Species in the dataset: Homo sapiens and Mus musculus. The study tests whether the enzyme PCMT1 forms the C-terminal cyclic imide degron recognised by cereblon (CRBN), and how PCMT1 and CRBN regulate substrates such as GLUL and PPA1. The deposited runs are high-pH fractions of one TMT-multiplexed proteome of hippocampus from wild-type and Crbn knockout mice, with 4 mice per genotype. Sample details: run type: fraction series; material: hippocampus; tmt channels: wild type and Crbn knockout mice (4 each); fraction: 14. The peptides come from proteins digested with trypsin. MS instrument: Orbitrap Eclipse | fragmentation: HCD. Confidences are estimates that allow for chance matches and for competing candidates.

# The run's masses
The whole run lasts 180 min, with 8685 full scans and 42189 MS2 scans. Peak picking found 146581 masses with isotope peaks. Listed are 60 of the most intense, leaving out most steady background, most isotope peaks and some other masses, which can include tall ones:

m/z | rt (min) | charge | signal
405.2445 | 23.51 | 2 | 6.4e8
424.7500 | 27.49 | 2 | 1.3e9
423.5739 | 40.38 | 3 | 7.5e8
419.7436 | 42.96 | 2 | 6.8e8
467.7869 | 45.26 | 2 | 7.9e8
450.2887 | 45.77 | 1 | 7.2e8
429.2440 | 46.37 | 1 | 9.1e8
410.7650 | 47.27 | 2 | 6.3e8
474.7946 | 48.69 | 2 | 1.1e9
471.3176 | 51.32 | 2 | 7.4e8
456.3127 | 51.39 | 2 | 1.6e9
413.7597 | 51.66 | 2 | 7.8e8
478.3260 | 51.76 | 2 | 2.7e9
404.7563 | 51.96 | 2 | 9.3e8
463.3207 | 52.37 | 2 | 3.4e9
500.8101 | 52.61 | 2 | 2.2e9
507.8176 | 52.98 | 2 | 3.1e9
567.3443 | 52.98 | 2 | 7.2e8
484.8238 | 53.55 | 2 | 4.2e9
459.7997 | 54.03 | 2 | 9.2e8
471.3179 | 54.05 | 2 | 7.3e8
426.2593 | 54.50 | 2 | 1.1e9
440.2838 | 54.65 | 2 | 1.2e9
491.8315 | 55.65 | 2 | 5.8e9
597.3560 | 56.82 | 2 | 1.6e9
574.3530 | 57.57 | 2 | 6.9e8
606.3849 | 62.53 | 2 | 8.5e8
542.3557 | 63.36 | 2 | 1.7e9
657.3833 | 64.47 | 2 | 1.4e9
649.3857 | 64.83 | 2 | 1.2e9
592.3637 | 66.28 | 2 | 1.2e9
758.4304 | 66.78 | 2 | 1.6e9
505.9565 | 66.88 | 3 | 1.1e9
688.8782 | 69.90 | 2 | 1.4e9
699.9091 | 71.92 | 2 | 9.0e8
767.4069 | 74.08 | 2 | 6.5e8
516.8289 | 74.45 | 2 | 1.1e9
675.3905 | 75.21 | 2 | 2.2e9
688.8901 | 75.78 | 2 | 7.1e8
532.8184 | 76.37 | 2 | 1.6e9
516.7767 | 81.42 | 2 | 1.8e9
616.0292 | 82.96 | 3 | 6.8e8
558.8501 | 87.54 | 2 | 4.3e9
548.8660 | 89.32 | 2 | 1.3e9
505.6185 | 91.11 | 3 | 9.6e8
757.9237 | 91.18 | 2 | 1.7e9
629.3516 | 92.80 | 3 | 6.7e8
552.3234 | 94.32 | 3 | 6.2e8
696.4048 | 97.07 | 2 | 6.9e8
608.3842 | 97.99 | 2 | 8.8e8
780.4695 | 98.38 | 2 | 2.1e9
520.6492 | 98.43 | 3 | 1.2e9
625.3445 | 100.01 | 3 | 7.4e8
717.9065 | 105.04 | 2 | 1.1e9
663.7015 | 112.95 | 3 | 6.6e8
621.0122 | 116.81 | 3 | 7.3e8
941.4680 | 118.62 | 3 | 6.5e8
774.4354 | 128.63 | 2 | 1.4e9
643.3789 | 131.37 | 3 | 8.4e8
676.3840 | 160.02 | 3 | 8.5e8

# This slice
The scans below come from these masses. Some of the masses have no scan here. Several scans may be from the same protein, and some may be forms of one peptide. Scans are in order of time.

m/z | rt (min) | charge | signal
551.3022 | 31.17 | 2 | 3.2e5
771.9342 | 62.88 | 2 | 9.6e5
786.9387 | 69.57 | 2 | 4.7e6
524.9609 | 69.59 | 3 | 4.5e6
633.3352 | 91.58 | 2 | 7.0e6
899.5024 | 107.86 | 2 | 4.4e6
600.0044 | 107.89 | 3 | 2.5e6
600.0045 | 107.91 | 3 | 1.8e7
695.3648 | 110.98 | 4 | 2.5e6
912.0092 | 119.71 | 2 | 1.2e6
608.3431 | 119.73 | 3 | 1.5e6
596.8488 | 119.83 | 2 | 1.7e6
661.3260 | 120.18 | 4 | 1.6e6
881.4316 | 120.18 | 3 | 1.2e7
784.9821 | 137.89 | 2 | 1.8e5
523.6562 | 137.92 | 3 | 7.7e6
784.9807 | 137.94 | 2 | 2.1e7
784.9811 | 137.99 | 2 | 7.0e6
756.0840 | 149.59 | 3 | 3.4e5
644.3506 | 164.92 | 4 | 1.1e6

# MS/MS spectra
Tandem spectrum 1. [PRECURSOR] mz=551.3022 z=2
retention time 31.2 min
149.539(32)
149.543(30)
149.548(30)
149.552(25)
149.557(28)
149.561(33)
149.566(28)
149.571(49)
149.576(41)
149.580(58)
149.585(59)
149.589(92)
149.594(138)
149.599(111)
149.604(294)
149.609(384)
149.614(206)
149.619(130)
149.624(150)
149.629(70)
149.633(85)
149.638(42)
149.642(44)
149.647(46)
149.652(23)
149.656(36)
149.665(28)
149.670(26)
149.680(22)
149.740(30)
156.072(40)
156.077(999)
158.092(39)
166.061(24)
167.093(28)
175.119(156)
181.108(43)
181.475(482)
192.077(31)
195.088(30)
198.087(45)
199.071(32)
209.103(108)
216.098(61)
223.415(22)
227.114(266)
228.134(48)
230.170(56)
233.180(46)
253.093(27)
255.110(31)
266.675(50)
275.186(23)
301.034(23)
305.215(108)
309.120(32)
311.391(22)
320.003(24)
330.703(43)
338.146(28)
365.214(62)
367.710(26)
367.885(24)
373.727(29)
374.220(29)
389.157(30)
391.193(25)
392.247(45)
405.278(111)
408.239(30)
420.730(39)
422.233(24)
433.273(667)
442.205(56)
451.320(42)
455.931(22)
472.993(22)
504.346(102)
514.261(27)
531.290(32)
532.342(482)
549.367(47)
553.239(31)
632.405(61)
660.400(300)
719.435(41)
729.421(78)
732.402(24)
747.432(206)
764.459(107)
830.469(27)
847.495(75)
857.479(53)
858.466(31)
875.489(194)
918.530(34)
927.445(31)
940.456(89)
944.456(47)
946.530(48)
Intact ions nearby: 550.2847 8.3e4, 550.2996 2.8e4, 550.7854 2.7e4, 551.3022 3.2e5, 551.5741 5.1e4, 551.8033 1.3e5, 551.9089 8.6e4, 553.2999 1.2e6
Annotation: {"156.077": "y1", "227.114": "y2", "442.205": "y4", "433.273": "b1", "532.342": "b2", "660.400": "b3", "747.432": "b4", "875.489": "b5", "946.530": "b6", "209.103": "y2-H2O", "338.146": "y3-NH3", "553.239": "y5-NH3", "729.421": "b4-H2O", "857.479": "b5-H2O", "858.466": "b5-NH3", "405.278": "a1", "504.346": "a2", "632.405": "a3", "719.435": "a4", "847.495": "a5", "918.530": "a6", "198.087": "int(QS-H2O)", "216.098": "int(QS)", "228.134": "int(VQ)", "305.215": "whole tag"}
Peptide call: (tmtpro)-QVQSQAH, 0.98
Source protein: Structural maintenance of chromosomes protein 1A (Smc1a, Q9CU62)

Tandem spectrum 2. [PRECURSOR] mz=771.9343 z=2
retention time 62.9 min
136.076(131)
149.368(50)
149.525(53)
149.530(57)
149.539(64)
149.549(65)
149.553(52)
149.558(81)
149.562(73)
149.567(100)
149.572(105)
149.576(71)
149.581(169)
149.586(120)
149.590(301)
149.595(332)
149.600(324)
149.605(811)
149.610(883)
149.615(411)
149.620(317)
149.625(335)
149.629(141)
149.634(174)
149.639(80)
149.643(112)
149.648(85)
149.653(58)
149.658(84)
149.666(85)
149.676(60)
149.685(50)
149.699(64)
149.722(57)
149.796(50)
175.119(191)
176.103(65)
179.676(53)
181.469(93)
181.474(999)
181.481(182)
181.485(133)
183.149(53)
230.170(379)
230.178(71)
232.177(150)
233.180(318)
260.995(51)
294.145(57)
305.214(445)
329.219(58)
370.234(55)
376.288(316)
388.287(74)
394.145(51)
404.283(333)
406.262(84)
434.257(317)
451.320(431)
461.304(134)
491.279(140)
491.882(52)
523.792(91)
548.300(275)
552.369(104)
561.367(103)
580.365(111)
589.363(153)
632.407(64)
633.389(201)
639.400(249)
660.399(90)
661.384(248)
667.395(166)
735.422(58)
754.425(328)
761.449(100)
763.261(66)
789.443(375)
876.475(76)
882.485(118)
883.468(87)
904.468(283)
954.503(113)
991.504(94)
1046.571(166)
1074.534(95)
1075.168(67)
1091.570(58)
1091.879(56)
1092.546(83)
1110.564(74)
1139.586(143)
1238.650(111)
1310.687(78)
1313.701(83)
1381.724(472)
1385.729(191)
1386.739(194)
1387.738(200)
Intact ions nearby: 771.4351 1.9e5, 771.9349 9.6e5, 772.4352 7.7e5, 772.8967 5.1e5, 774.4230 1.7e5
Annotation: {"451.320": "y1", "580.365": "y2", "667.395": "y3", "754.425": "y4", "882.485": "y5", "434.257": "b1", "491.279": "b2", "548.300": "b3", "661.384": "b4", "789.443": "b5", "876.475": "b6", "1092.546": "b8", "1074.534": "b8-H2O", "406.262": "a1", "633.389": "a4", "761.449": "a5", "305.214": "whole tag"}
Peptide call: (tmtpro)-EGGIQSSEK(tmtpro), 0.98
Source protein: Trafficking protein particle complex 8 (Trappc8, A0A286YCX6)
Probably co-isolated: (tmtpro)-VGQAEDSTK(tmtpro) (2+, m/z 771.93): b2 461.304, y2 552.369, b3 589.363, y3 639.400, b4 660.399, y5 883.468, b6 904.468, y6 954.503, b7 991.504, y8 1139.586

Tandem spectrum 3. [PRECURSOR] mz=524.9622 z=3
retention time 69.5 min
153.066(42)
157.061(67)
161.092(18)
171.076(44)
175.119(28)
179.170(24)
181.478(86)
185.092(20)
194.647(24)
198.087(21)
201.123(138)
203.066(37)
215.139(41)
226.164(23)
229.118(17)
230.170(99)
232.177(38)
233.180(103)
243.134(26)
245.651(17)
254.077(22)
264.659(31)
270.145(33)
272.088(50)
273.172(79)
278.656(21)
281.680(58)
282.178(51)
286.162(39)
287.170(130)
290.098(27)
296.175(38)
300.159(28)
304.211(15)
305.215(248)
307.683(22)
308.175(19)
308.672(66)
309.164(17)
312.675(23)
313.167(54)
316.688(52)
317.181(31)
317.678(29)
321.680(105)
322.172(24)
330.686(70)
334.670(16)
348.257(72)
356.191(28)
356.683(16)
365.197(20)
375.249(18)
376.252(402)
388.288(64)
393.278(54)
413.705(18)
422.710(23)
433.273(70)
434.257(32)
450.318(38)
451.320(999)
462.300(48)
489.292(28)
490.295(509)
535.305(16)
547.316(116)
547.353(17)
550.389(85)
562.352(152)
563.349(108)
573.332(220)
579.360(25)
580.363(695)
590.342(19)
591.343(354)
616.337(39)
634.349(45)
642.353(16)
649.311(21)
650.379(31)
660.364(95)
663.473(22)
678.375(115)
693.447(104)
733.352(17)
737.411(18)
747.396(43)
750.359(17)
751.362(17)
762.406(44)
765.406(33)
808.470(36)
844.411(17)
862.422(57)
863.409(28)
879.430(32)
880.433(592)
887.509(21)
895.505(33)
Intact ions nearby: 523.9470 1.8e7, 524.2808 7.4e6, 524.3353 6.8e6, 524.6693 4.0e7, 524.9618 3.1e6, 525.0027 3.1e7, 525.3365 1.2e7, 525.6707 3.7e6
Annotation: {"451.320": "y1", "226.164": "y1++", "580.363": "y2", "693.447": "y3", "808.470": "y4", "895.505": "y5", "376.252": "b1", "490.295": "b2", "591.343": "b3", "678.375": "b4", "765.406": "b5", "880.433": "b6", "562.352": "y2-H2O", "281.680": "y2-H2O++", "573.332": "b3-H2O", "660.364": "b4-H2O", "747.396": "b5-H2O", "862.422": "b6-H2O", "863.409": "b6-NH3", "348.257": "a1", "462.300": "a2", "563.349": "a3", "650.379": "a4", "737.411": "a5", "201.123": "int(DL-CO)", "203.066": "int(SD)", "215.139": "int(LE-CO)", "229.118": "int(DL)", "243.134": "int(LE)", "272.088": "int(SSD-H2O)", "290.098": "int(SSD)", "305.215": "whole tag"}
Peptide call: (tmtpro)-ANTSSDLEK(tmtpro), 0.99
Source protein: E3 SUMO-protein ligase RanBP2 (Ranbp2, Q9ERU9)

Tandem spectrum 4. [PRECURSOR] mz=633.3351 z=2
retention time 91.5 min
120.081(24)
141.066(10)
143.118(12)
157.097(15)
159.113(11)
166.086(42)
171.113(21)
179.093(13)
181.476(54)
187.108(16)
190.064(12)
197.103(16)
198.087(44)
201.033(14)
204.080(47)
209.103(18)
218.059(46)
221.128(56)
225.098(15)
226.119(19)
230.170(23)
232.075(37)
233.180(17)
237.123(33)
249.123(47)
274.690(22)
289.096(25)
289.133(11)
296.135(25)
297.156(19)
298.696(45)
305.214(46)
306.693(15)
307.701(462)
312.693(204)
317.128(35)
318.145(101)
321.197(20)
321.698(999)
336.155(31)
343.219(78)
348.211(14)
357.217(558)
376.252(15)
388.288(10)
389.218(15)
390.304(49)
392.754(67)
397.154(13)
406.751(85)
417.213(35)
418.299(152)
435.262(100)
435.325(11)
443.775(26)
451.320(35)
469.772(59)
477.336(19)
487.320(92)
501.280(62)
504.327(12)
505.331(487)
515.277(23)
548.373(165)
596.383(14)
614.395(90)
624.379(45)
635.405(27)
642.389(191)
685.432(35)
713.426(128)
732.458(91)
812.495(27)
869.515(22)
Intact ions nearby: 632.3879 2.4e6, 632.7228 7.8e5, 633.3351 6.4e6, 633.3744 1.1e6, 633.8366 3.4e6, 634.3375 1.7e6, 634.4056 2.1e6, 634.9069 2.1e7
Annotation: {"166.086": "y1", "237.123": "y2", "397.154": "y3", "418.299": "b1", "505.331": "b2", "642.389": "b3", "713.426": "b4", "357.217": "b4++", "812.495": "b5", "406.751": "b5++", "869.515": "b6", "435.262": "b6++", "515.277": "b7++", "487.320": "b2-H2O", "624.379": "b3-H2O", "348.211": "b4-H2O++", "390.304": "a1", "477.336": "a2", "614.395": "a3", "685.432": "a4", "289.096": "int(GC(cam)A)", "296.135": "int(SHA)", "317.128": "int(VGC(cam))", "120.081": "F immonium", "305.214": "whole tag"}
Peptide call: (tmtpro)-LSHAVGC(cam)AF, 0.99
Source protein: Numb-like protein (Numbl, O08919) (or a close relative)

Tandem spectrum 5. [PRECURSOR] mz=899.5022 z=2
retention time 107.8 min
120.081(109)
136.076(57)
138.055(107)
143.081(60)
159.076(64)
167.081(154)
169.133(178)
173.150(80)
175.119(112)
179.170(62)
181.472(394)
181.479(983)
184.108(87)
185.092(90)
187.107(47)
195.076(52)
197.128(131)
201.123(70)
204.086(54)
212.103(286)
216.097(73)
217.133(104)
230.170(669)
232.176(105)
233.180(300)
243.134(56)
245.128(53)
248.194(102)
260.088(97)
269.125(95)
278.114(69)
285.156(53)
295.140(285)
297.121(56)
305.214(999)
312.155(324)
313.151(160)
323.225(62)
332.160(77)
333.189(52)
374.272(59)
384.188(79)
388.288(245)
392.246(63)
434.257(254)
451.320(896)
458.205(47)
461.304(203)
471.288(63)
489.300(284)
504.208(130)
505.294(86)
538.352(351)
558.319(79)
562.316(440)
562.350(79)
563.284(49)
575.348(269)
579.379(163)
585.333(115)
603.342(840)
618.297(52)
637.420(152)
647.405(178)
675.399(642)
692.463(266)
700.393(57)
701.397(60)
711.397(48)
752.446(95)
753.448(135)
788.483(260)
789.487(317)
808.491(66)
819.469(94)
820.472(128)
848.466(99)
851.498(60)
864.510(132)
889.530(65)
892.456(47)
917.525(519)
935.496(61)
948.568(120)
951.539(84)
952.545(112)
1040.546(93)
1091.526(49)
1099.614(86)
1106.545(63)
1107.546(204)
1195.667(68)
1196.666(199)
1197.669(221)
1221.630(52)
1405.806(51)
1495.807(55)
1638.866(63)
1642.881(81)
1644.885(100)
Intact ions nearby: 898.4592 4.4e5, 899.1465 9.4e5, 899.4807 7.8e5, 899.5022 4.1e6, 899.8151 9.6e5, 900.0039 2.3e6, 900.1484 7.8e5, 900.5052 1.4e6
Annotation: {"451.320": "y1", "579.379": "y2", "692.463": "y3", "864.510": "y5", "951.539": "y6", "1195.667": "y8", "489.300": "b2", "603.342": "b3", "700.393": "b4", "1106.545": "b8", "562.350": "y2-NH3", "789.487": "y4-H2O", "471.288": "b2-H2O", "585.333": "b3-H2O", "374.272": "a1", "461.304": "a2", "575.348": "a3", "260.088": "int(SGD)", "332.160": "int(PFS)", "504.208": "int(PFSGD)", "120.081": "F immonium", "305.214": "whole tag"}
Peptide call: (tmtpro)-PSNPFSGDLQK(tmtpro), 0.99
Source protein: Numb-like protein (Numbl, O08919)

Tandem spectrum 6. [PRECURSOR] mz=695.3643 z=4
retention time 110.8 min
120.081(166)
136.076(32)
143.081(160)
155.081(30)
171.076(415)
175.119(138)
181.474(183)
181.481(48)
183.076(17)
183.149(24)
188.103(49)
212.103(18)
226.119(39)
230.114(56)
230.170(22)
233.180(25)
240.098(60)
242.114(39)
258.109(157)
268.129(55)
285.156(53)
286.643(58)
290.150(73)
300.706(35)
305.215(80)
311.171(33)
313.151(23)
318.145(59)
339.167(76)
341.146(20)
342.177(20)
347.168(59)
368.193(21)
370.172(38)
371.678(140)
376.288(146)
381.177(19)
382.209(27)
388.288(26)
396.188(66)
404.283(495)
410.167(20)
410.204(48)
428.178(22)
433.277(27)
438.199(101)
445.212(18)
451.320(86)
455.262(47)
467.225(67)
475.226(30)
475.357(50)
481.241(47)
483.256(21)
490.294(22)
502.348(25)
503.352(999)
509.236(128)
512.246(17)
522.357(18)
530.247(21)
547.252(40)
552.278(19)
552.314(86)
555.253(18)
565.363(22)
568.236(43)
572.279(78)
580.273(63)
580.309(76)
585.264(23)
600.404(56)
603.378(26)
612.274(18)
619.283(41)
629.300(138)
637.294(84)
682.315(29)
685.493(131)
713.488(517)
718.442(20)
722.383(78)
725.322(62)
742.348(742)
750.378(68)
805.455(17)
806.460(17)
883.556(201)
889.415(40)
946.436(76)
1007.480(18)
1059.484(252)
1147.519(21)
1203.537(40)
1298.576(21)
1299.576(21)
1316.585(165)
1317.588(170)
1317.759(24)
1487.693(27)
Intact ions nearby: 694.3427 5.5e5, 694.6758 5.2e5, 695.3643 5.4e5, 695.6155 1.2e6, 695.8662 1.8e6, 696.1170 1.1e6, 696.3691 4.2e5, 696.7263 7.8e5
Annotation: {"175.119": "y1", "290.150": "y2", "347.168": "y3", "475.226": "y4", "572.279": "y5", "286.643": "y5++", "629.300": "y6", "742.348": "y7", "371.678": "y7++", "889.415": "y8", "445.212": "y8++", "946.436": "y9", "1059.484": "y10", "530.247": "y10++", "1203.537": "y12", "1316.585": "y13", "404.283": "b1", "503.352": "b2", "600.404": "b3", "713.488": "b4", "883.556": "b6", "555.253": "y5-NH3", "612.274": "y6-NH3", "725.322": "y7-NH3", "1298.576": "y13-H2O", "376.288": "a1", "475.357": "a2", "685.493": "a4", "143.081": "int(AA)", "155.081": "int(GP)", "171.076": "int(P(ox)G)", "226.119": "int(PQ)", "240.098": "int(P(ox)GS-H2O)", "242.114": "int(P(ox)GA)", "258.109": "int(P(ox)GS)", "268.129": "int(P(ox)GP)", "313.151": "int(P(ox)GAA)", "318.145": "int(P(ox)GF)", "339.167": "int(PP(ox)GA)", "370.172": "int(P(ox)GAAG)", "381.177": "int(P(ox)GPP(ox))", "396.188": "int(P(ox)GPQ)", "410.204": "int(PP(ox)GAA)", "428.178": "int(P(ox)GSP(ox)G)", "438.199": "int(P(ox)GPP(ox)G)", "467.225": "int(PP(ox)GAAG)", "483.256": "int(P(ox)GAAGL)", "509.236": "int(P(ox)GPP(ox)GA)", "568.236": "int(P(ox)GPQGD)", "585.264": "int(P(ox)GFP(ox)GP)", "120.081": "F immonium", "305.215": "whole tag", "1299.576": "y13-H2O 13C", "1317.588": "y13 13C"}
Peptide call: (tmtpro)-VVPLP(ox)GPP(ox)GAAGLP(ox)GSP(ox)GFP(ox)GPQGDR, 0.70
Source protein: Collagen alpha-1(IV) chain (Col4a1, P02463), if the peptide is right

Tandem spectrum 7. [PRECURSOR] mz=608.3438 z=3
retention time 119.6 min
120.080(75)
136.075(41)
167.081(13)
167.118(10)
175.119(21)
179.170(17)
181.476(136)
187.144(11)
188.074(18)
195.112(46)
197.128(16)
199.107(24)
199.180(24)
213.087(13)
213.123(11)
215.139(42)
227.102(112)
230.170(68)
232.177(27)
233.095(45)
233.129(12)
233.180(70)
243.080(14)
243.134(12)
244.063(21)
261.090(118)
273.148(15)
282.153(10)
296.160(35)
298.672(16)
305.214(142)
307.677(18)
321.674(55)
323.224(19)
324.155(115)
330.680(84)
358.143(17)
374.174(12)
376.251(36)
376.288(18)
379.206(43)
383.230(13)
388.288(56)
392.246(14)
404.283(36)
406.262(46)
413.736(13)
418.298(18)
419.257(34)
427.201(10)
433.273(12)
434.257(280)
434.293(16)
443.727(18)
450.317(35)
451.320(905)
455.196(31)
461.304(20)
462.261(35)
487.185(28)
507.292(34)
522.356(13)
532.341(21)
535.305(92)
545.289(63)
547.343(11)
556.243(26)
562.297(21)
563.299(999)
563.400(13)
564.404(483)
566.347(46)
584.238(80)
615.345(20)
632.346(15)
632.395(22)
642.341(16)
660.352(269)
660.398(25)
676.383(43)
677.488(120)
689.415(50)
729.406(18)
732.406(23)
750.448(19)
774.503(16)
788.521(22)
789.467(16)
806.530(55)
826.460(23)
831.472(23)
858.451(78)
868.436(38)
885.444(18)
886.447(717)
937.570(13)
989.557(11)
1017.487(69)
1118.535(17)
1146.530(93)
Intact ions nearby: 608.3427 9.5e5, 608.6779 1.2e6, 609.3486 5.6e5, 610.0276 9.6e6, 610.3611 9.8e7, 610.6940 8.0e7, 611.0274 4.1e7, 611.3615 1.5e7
Annotation: {"451.320": "y1", "564.404": "y2", "677.488": "y3", "806.530": "y4", "937.570": "y5", "434.257": "b1", "563.299": "b2", "660.352": "b3", "886.447": "b5", "1017.487": "b6", "1146.530": "b7", "434.293": "y1-NH3", "788.521": "y4-H2O", "545.289": "b2-H2O", "642.341": "b3-H2O", "868.436": "b5-H2O", "406.262": "a1", "535.305": "a2", "858.451": "a5", "1118.535": "a7", "167.118": "int(PP-CO)", "195.112": "int(PP)", "199.107": "int(EP-CO)", "215.139": "int(EL-CO)", "227.102": "int(EP)", "233.095": "int(EM-CO)", "243.080": "int(EM-H2O)", "243.134": "int(EL)", "261.090": "int(EM)", "324.155": "int(EPP)", "358.143": "int(PEM)", "374.174": "int(MEL)", "455.196": "int(PPEM)", "487.185": "int(PEME)", "584.238": "int(PPEME)", "305.214": "whole tag"}
Peptide call: (tmtpro)-EEPPEMELLK(tmtpro), 0.99
Source protein: Trafficking protein particle complex 8 (Trappc8, A0A286YCX6)

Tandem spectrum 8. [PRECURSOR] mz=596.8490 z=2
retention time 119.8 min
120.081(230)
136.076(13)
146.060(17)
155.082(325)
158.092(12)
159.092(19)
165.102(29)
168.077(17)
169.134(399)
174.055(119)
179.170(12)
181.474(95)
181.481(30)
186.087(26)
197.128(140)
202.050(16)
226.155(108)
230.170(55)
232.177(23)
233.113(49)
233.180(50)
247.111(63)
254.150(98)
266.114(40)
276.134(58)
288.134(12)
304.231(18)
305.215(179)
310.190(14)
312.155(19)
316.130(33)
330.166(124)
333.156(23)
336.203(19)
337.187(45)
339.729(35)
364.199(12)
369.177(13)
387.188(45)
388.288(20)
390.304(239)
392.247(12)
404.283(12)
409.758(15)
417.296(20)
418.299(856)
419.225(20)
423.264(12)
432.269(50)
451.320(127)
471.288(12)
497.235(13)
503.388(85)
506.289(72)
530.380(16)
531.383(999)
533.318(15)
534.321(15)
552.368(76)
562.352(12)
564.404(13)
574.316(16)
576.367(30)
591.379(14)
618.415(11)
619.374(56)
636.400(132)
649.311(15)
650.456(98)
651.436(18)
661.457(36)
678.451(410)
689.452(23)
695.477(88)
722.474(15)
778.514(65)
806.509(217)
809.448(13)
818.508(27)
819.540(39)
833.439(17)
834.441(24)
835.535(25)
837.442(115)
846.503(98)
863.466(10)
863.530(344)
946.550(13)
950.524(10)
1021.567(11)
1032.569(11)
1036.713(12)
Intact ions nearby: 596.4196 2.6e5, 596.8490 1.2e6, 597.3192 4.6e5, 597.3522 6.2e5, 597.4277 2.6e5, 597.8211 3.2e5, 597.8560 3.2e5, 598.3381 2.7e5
Annotation: {"233.113": "y2", "330.166": "y3", "387.188": "y4", "418.299": "b1", "531.383": "b2", "678.451": "b3", "806.509": "b4", "863.530": "b5", "312.155": "y3-H2O", "369.177": "y4-H2O", "497.235": "y5-H2O", "846.503": "b5-NH3", "390.304": "a1", "503.388": "a2", "650.456": "a3", "778.514": "a4", "835.535": "a5", "155.082": "int(GP)", "158.092": "int(QG-CO)", "169.134": "int(PV-CO)", "186.087": "int(QG)", "197.128": "int(PV)", "254.150": "int(GPV)", "276.134": "int(FQ)", "333.156": "int(FQG)", "120.081": "F immonium", "305.215": "whole tag"}
Peptide call: (tmtpro)-LIFQGPVD, 0.98
Source protein: E3 ubiquitin-protein ligase pellino homolog 2 (Peli2, Q8BST6)

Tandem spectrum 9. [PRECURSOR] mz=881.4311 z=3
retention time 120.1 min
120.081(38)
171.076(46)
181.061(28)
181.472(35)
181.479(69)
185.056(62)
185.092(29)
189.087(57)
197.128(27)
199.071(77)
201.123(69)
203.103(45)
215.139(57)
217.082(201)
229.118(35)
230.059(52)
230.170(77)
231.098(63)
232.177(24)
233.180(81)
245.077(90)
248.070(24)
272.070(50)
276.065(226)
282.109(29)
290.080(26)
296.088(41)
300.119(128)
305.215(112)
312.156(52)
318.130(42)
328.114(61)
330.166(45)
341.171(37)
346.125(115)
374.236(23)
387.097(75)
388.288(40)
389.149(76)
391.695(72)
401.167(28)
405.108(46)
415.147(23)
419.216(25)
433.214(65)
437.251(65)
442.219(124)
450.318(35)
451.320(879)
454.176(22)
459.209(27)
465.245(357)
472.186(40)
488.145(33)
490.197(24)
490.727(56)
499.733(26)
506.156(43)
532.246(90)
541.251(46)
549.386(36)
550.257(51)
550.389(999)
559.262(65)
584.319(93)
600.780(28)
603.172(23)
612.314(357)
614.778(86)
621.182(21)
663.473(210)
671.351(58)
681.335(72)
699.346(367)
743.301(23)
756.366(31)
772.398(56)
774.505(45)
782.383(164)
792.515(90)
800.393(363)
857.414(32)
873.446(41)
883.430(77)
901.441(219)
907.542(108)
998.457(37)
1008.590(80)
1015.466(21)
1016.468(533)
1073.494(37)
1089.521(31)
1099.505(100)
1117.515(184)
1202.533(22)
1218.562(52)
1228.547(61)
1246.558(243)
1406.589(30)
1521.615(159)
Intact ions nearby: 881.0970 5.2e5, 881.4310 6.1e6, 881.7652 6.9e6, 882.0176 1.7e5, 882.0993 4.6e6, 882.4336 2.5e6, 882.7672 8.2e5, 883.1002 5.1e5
Annotation: {"451.320": "y1", "550.389": "y2", "663.473": "y3", "792.515": "y4", "907.542": "y5", "1008.590": "y6", "1089.521": "y16++", "465.245": "b1", "612.314": "b2", "699.346": "b3", "800.393": "b4", "901.441": "b5", "1016.468": "b6", "1117.515": "b7", "1246.558": "b8", "1406.589": "b9", "1521.615": "b10", "774.505": "y4-H2O", "681.335": "b3-H2O", "782.383": "b4-H2O", "883.430": "b5-H2O", "998.457": "b6-H2O", "1099.505": "b7-H2O", "1228.547": "b8-H2O", "437.251": "a1", "584.319": "a2", "671.351": "a3", "772.398": "a4", "873.446": "a5", "1218.562": "a8", "171.076": "int(ST-H2O)", "185.092": "int(TT-H2O)", "189.087": "int(ST)", "197.128": "int(LT-H2O)", "199.071": "int(TD-H2O)", "201.123": "int(DL-CO)", "203.103": "int(TT)", "215.139": "int(LT)", "217.082": "int(TD)", "229.118": "int(DL)", "231.098": "int(TE)", "245.077": "int(DE)", "248.070": "int(C(cam)D-CO)", "272.070": "int(EC(cam)-H2O)", "276.065": "int(C(cam)D)", "290.080": "int(EC(cam))", "300.119": "int(TTD-H2O)", "312.156": "int(DLT-H2O)", "318.130": "int(TTD)", "328.114": "int(DTE-H2O)", "330.166": "int(DLT)", "346.125": "int(DTE)", "387.097": "int(EC(cam)D-H2O)", "389.149": "int(C(cam)DL)", "405.108": "int(EC(cam)D)", "459.209": "int(LTDE)", "490.197": "int(C(cam)DLT)", "506.156": "int(DTEC(cam))", "120.081": "F immonium", "305.215": "whole tag"}
Peptide call: (tmtpro)-C(cam)FSTTDTEC(cam)DLTDEIVK(tmtpro), 0.99
Source protein: Tissue factor (F3, P20352)

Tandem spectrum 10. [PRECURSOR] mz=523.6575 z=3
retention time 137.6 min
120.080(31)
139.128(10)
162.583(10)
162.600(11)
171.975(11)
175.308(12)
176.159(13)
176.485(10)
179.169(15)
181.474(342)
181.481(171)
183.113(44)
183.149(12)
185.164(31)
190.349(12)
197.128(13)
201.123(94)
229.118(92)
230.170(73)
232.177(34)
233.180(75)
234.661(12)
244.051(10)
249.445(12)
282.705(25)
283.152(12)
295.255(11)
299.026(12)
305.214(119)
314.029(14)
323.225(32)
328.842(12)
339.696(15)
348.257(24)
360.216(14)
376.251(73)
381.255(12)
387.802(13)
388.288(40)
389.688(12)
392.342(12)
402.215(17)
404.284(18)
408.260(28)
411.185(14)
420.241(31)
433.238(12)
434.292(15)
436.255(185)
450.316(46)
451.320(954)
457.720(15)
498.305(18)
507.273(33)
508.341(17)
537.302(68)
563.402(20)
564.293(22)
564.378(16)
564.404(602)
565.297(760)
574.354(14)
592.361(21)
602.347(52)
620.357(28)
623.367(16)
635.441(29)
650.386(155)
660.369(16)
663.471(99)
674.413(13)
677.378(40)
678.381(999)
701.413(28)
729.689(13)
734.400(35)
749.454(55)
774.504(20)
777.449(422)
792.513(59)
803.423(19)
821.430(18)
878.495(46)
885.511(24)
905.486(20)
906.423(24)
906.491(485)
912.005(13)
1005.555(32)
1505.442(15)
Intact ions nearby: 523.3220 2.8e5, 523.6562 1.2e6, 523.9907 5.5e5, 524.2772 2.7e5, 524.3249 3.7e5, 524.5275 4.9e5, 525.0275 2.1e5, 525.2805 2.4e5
Annotation: {"451.320": "y1", "564.404": "y2", "282.705": "y2++", "663.471": "y3", "792.513": "y4", "436.255": "b1", "565.297": "b2", "678.381": "b3", "777.449": "b4", "906.491": "b5", "1005.555": "b6", "434.292": "y1-NH3", "774.504": "y4-H2O", "660.369": "b3-H2O", "408.260": "a1", "537.302": "a2", "650.386": "a3", "749.454": "a4", "878.495": "a5", "201.123": "int(VE-CO)", "229.118": "int(VE)", "305.214": "whole tag"}
Peptide call: (tmtpro)-MELVEVLK(tmtpro), 0.99
Source protein: NADH dehydrogenase [ubiquinone] 1 alpha subcomplex subunit 12 (Ndufa12, Q7TMF3)

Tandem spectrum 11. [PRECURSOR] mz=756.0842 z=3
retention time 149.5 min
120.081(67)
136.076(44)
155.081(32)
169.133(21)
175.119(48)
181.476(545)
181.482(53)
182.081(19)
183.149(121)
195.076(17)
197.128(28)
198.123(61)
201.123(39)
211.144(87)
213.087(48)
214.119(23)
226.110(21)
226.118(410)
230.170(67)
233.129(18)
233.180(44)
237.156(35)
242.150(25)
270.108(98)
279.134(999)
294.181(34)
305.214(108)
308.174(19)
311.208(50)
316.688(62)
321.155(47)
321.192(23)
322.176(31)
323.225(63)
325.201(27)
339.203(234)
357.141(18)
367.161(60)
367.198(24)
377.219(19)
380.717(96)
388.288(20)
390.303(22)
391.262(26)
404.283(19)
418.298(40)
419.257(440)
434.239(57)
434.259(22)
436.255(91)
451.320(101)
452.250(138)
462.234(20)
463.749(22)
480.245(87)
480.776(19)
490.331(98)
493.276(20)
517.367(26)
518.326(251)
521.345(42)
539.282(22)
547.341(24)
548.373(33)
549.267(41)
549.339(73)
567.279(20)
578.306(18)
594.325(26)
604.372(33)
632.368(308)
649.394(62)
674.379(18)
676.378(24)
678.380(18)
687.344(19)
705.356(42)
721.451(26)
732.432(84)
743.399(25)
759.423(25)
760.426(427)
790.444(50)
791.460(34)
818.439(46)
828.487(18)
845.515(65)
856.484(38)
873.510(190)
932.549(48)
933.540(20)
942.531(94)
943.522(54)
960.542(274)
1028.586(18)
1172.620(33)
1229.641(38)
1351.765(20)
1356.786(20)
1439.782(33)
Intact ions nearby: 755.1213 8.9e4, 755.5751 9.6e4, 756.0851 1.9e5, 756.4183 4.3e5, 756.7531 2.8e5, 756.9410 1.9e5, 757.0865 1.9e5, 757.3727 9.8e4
Annotation: {"182.081": "y1", "279.134": "y2", "419.257": "b1", "518.326": "b2", "632.368": "b3", "760.426": "b4", "873.510": "b5", "960.542": "b6", "1172.620": "b8", "1229.641": "b9", "1439.782": "b11", "743.399": "b4-NH3", "856.484": "b5-NH3", "942.531": "b6-H2O", "943.522": "b6-NH3", "391.262": "a1", "490.331": "a2", "604.372": "a3", "732.432": "a4", "845.515": "a5", "932.549": "a6", "155.081": "int(GP)", "183.149": "int(PL-CO)", "198.123": "int(PQ-CO)", "201.123": "int(LS)", "211.144": "int(PL)", "213.087": "int(PD)", "214.119": "int(VN)", "226.118": "int(PQ)", "242.150": "int(QL)", "270.108": "int(PDG)", "339.203": "int(LPQ)", "357.141": "int(SPDG)", "367.161": "int(PDGP)", "436.255": "int(PLPQ)", "480.245": "int(PDGPL)", "549.339": "int(PLPQL)", "136.076": "Y immonium", "305.214": "whole tag"}
Peptide call: (tmtpro)-NVNQLSPDGPLPQLPLPY, 0.99
Source protein: Trafficking protein particle complex 8 (Trappc8, A0A286YCX6)

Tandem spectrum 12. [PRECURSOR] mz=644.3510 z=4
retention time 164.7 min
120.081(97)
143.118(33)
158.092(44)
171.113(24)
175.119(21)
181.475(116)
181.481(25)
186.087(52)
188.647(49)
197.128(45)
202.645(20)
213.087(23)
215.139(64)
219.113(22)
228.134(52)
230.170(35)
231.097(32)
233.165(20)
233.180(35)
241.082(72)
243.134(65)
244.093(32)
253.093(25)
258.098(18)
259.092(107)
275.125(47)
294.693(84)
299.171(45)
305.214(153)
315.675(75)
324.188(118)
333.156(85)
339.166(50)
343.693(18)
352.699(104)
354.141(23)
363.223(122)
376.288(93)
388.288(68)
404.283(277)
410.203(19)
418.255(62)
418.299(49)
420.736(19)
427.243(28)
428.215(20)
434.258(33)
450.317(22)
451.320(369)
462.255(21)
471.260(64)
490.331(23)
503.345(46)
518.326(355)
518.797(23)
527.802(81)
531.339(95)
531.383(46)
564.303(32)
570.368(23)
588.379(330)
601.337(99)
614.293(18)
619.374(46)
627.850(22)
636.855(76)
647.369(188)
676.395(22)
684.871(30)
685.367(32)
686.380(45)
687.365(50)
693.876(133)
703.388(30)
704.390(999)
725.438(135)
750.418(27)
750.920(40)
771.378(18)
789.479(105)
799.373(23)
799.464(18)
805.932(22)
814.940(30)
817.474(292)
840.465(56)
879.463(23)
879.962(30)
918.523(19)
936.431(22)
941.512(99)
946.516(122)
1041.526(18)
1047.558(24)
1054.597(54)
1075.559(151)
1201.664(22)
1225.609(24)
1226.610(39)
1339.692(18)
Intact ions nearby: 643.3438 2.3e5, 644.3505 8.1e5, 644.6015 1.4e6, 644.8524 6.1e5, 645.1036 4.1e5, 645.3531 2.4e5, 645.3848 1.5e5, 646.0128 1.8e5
Annotation: {"451.320": "y1", "588.379": "y2", "294.693": "y2++", "725.438": "y3", "363.223": "y3++", "840.465": "y4", "420.736": "y4++", "941.512": "y5", "471.260": "y5++", "1054.597": "y6", "527.802": "y6++", "1201.664": "y7", "601.337": "y7++", "636.855": "y8++", "693.876": "y9++", "750.418": "y10++", "814.940": "y11++", "879.463": "y12++", "404.283": "b1", "518.326": "b2", "647.369": "b3", "704.390": "b4", "817.474": "b5", "946.516": "b6", "1075.559": "b7", "570.368": "y2-H2O", "462.255": "y5-H2O++", "518.797": "y6-H2O++", "627.850": "y8-H2O++", "684.871": "y9-H2O++", "685.367": "y9-NH3++", "805.932": "y11-H2O++", "686.380": "b4-H2O", "687.365": "b4-NH3", "799.464": "b5-H2O", "376.288": "a1", "490.331": "a2", "619.374": "a3", "676.395": "a4", "789.479": "a5", "918.523": "a6", "1047.558": "a7", "143.118": "int(GL-CO)", "158.092": "int(NA-CO)", "171.113": "int(GL)", "186.087": "int(NA)", "197.128": "int(LT-H2O)", "215.139": "int(LT)", "219.113": "int(AF)", "228.134": "int(IN)", "231.097": "int(EE-CO)", "241.082": "int(EE-H2O)", "243.134": "int(LE)", "244.093": "int(NE)", "253.093": "int(DH)", "259.092": "int(EE)", "275.125": "int(HH)", "299.171": "int(INA)", "333.156": "int(NAF)", "354.141": "int(TDH)", "428.215": "int(EINA)", "120.081": "F immonium", "305.214": "whole tag", "750.920": "y10++ 13C", "879.962": "y12++ 13C"}
Peptide call: (tmtpro)-VNEGLEEINAFLTDHHK(tmtpro), 0.99
Source protein: PI-PLC X domain-containing protein 3 (Plcxd3, Q8BLJ3)

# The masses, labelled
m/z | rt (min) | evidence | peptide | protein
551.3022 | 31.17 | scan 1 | (tmtpro)-QVQSQAH | Smc1a
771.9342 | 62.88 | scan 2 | (tmtpro)-EGGIQSSEK(tmtpro) | Trappc8
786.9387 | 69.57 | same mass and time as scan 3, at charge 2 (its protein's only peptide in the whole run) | (tmtpro)-ANTSSDLEK(tmtpro) | Ranbp2 (rests on one peptide)
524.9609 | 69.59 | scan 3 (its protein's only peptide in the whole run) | (tmtpro)-ANTSSDLEK(tmtpro) | Ranbp2 (rests on one peptide)
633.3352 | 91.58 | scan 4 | (tmtpro)-LSHAVGC(cam)AF | Numbl (or a close relative)
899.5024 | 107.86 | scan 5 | (tmtpro)-PSNPFSGDLQK(tmtpro) | Numbl
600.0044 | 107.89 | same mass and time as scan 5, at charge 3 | (tmtpro)-PSNPFSGDLQK(tmtpro) | Numbl
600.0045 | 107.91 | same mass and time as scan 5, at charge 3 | (tmtpro)-PSNPFSGDLQK(tmtpro) | Numbl
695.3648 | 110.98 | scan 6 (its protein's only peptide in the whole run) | (tmtpro)-VVPLP(ox)GPP(ox)GAAGLP(ox)GSP(ox)GFP(ox)GPQGDR (uncertain) | Col4a1, if the peptide is right (rests on one peptide)
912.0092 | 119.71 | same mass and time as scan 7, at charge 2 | (tmtpro)-EEPPEMELLK(tmtpro) | Trappc8
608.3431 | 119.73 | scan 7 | (tmtpro)-EEPPEMELLK(tmtpro) | Trappc8
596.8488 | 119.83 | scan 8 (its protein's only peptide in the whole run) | (tmtpro)-LIFQGPVD | Peli2 (rests on one peptide)
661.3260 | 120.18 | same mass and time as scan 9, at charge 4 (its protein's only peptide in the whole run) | (tmtpro)-C(cam)FSTTDTEC(cam)DLTDEIVK(tmtpro) | F3 (rests on one peptide)
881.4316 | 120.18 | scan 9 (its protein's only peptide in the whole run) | (tmtpro)-C(cam)FSTTDTEC(cam)DLTDEIVK(tmtpro) | F3 (rests on one peptide)
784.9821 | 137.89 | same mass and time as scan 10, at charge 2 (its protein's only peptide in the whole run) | (tmtpro)-MELVEVLK(tmtpro) | Ndufa12 (rests on one peptide)
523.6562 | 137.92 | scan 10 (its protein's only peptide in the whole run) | (tmtpro)-MELVEVLK(tmtpro) | Ndufa12 (rests on one peptide)
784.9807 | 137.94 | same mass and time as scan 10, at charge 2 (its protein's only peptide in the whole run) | (tmtpro)-MELVEVLK(tmtpro) | Ndufa12 (rests on one peptide)
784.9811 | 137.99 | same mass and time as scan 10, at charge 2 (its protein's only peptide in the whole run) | (tmtpro)-MELVEVLK(tmtpro) | Ndufa12 (rests on one peptide)
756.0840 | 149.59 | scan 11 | (tmtpro)-NVNQLSPDGPLPQLPLPY | Trappc8
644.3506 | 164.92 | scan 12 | (tmtpro)-VNEGLEEINAFLTDHHK(tmtpro) | Plcxd3

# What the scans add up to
- Scans 2, 7 and 11: 3 peptides of Trafficking protein particle complex 8 (Trappc8, A0A286YCX6). These scans cover residues 652-669, 1167-1175 and 1281-1290 of its 1437 residues.
- Scans 4 and 5: 2 peptides of Numb-like protein (Numbl, O08919). These scans cover residues 184-192 and 588-598 of its 604 residues. 1 of the peptides could also come from a close relative.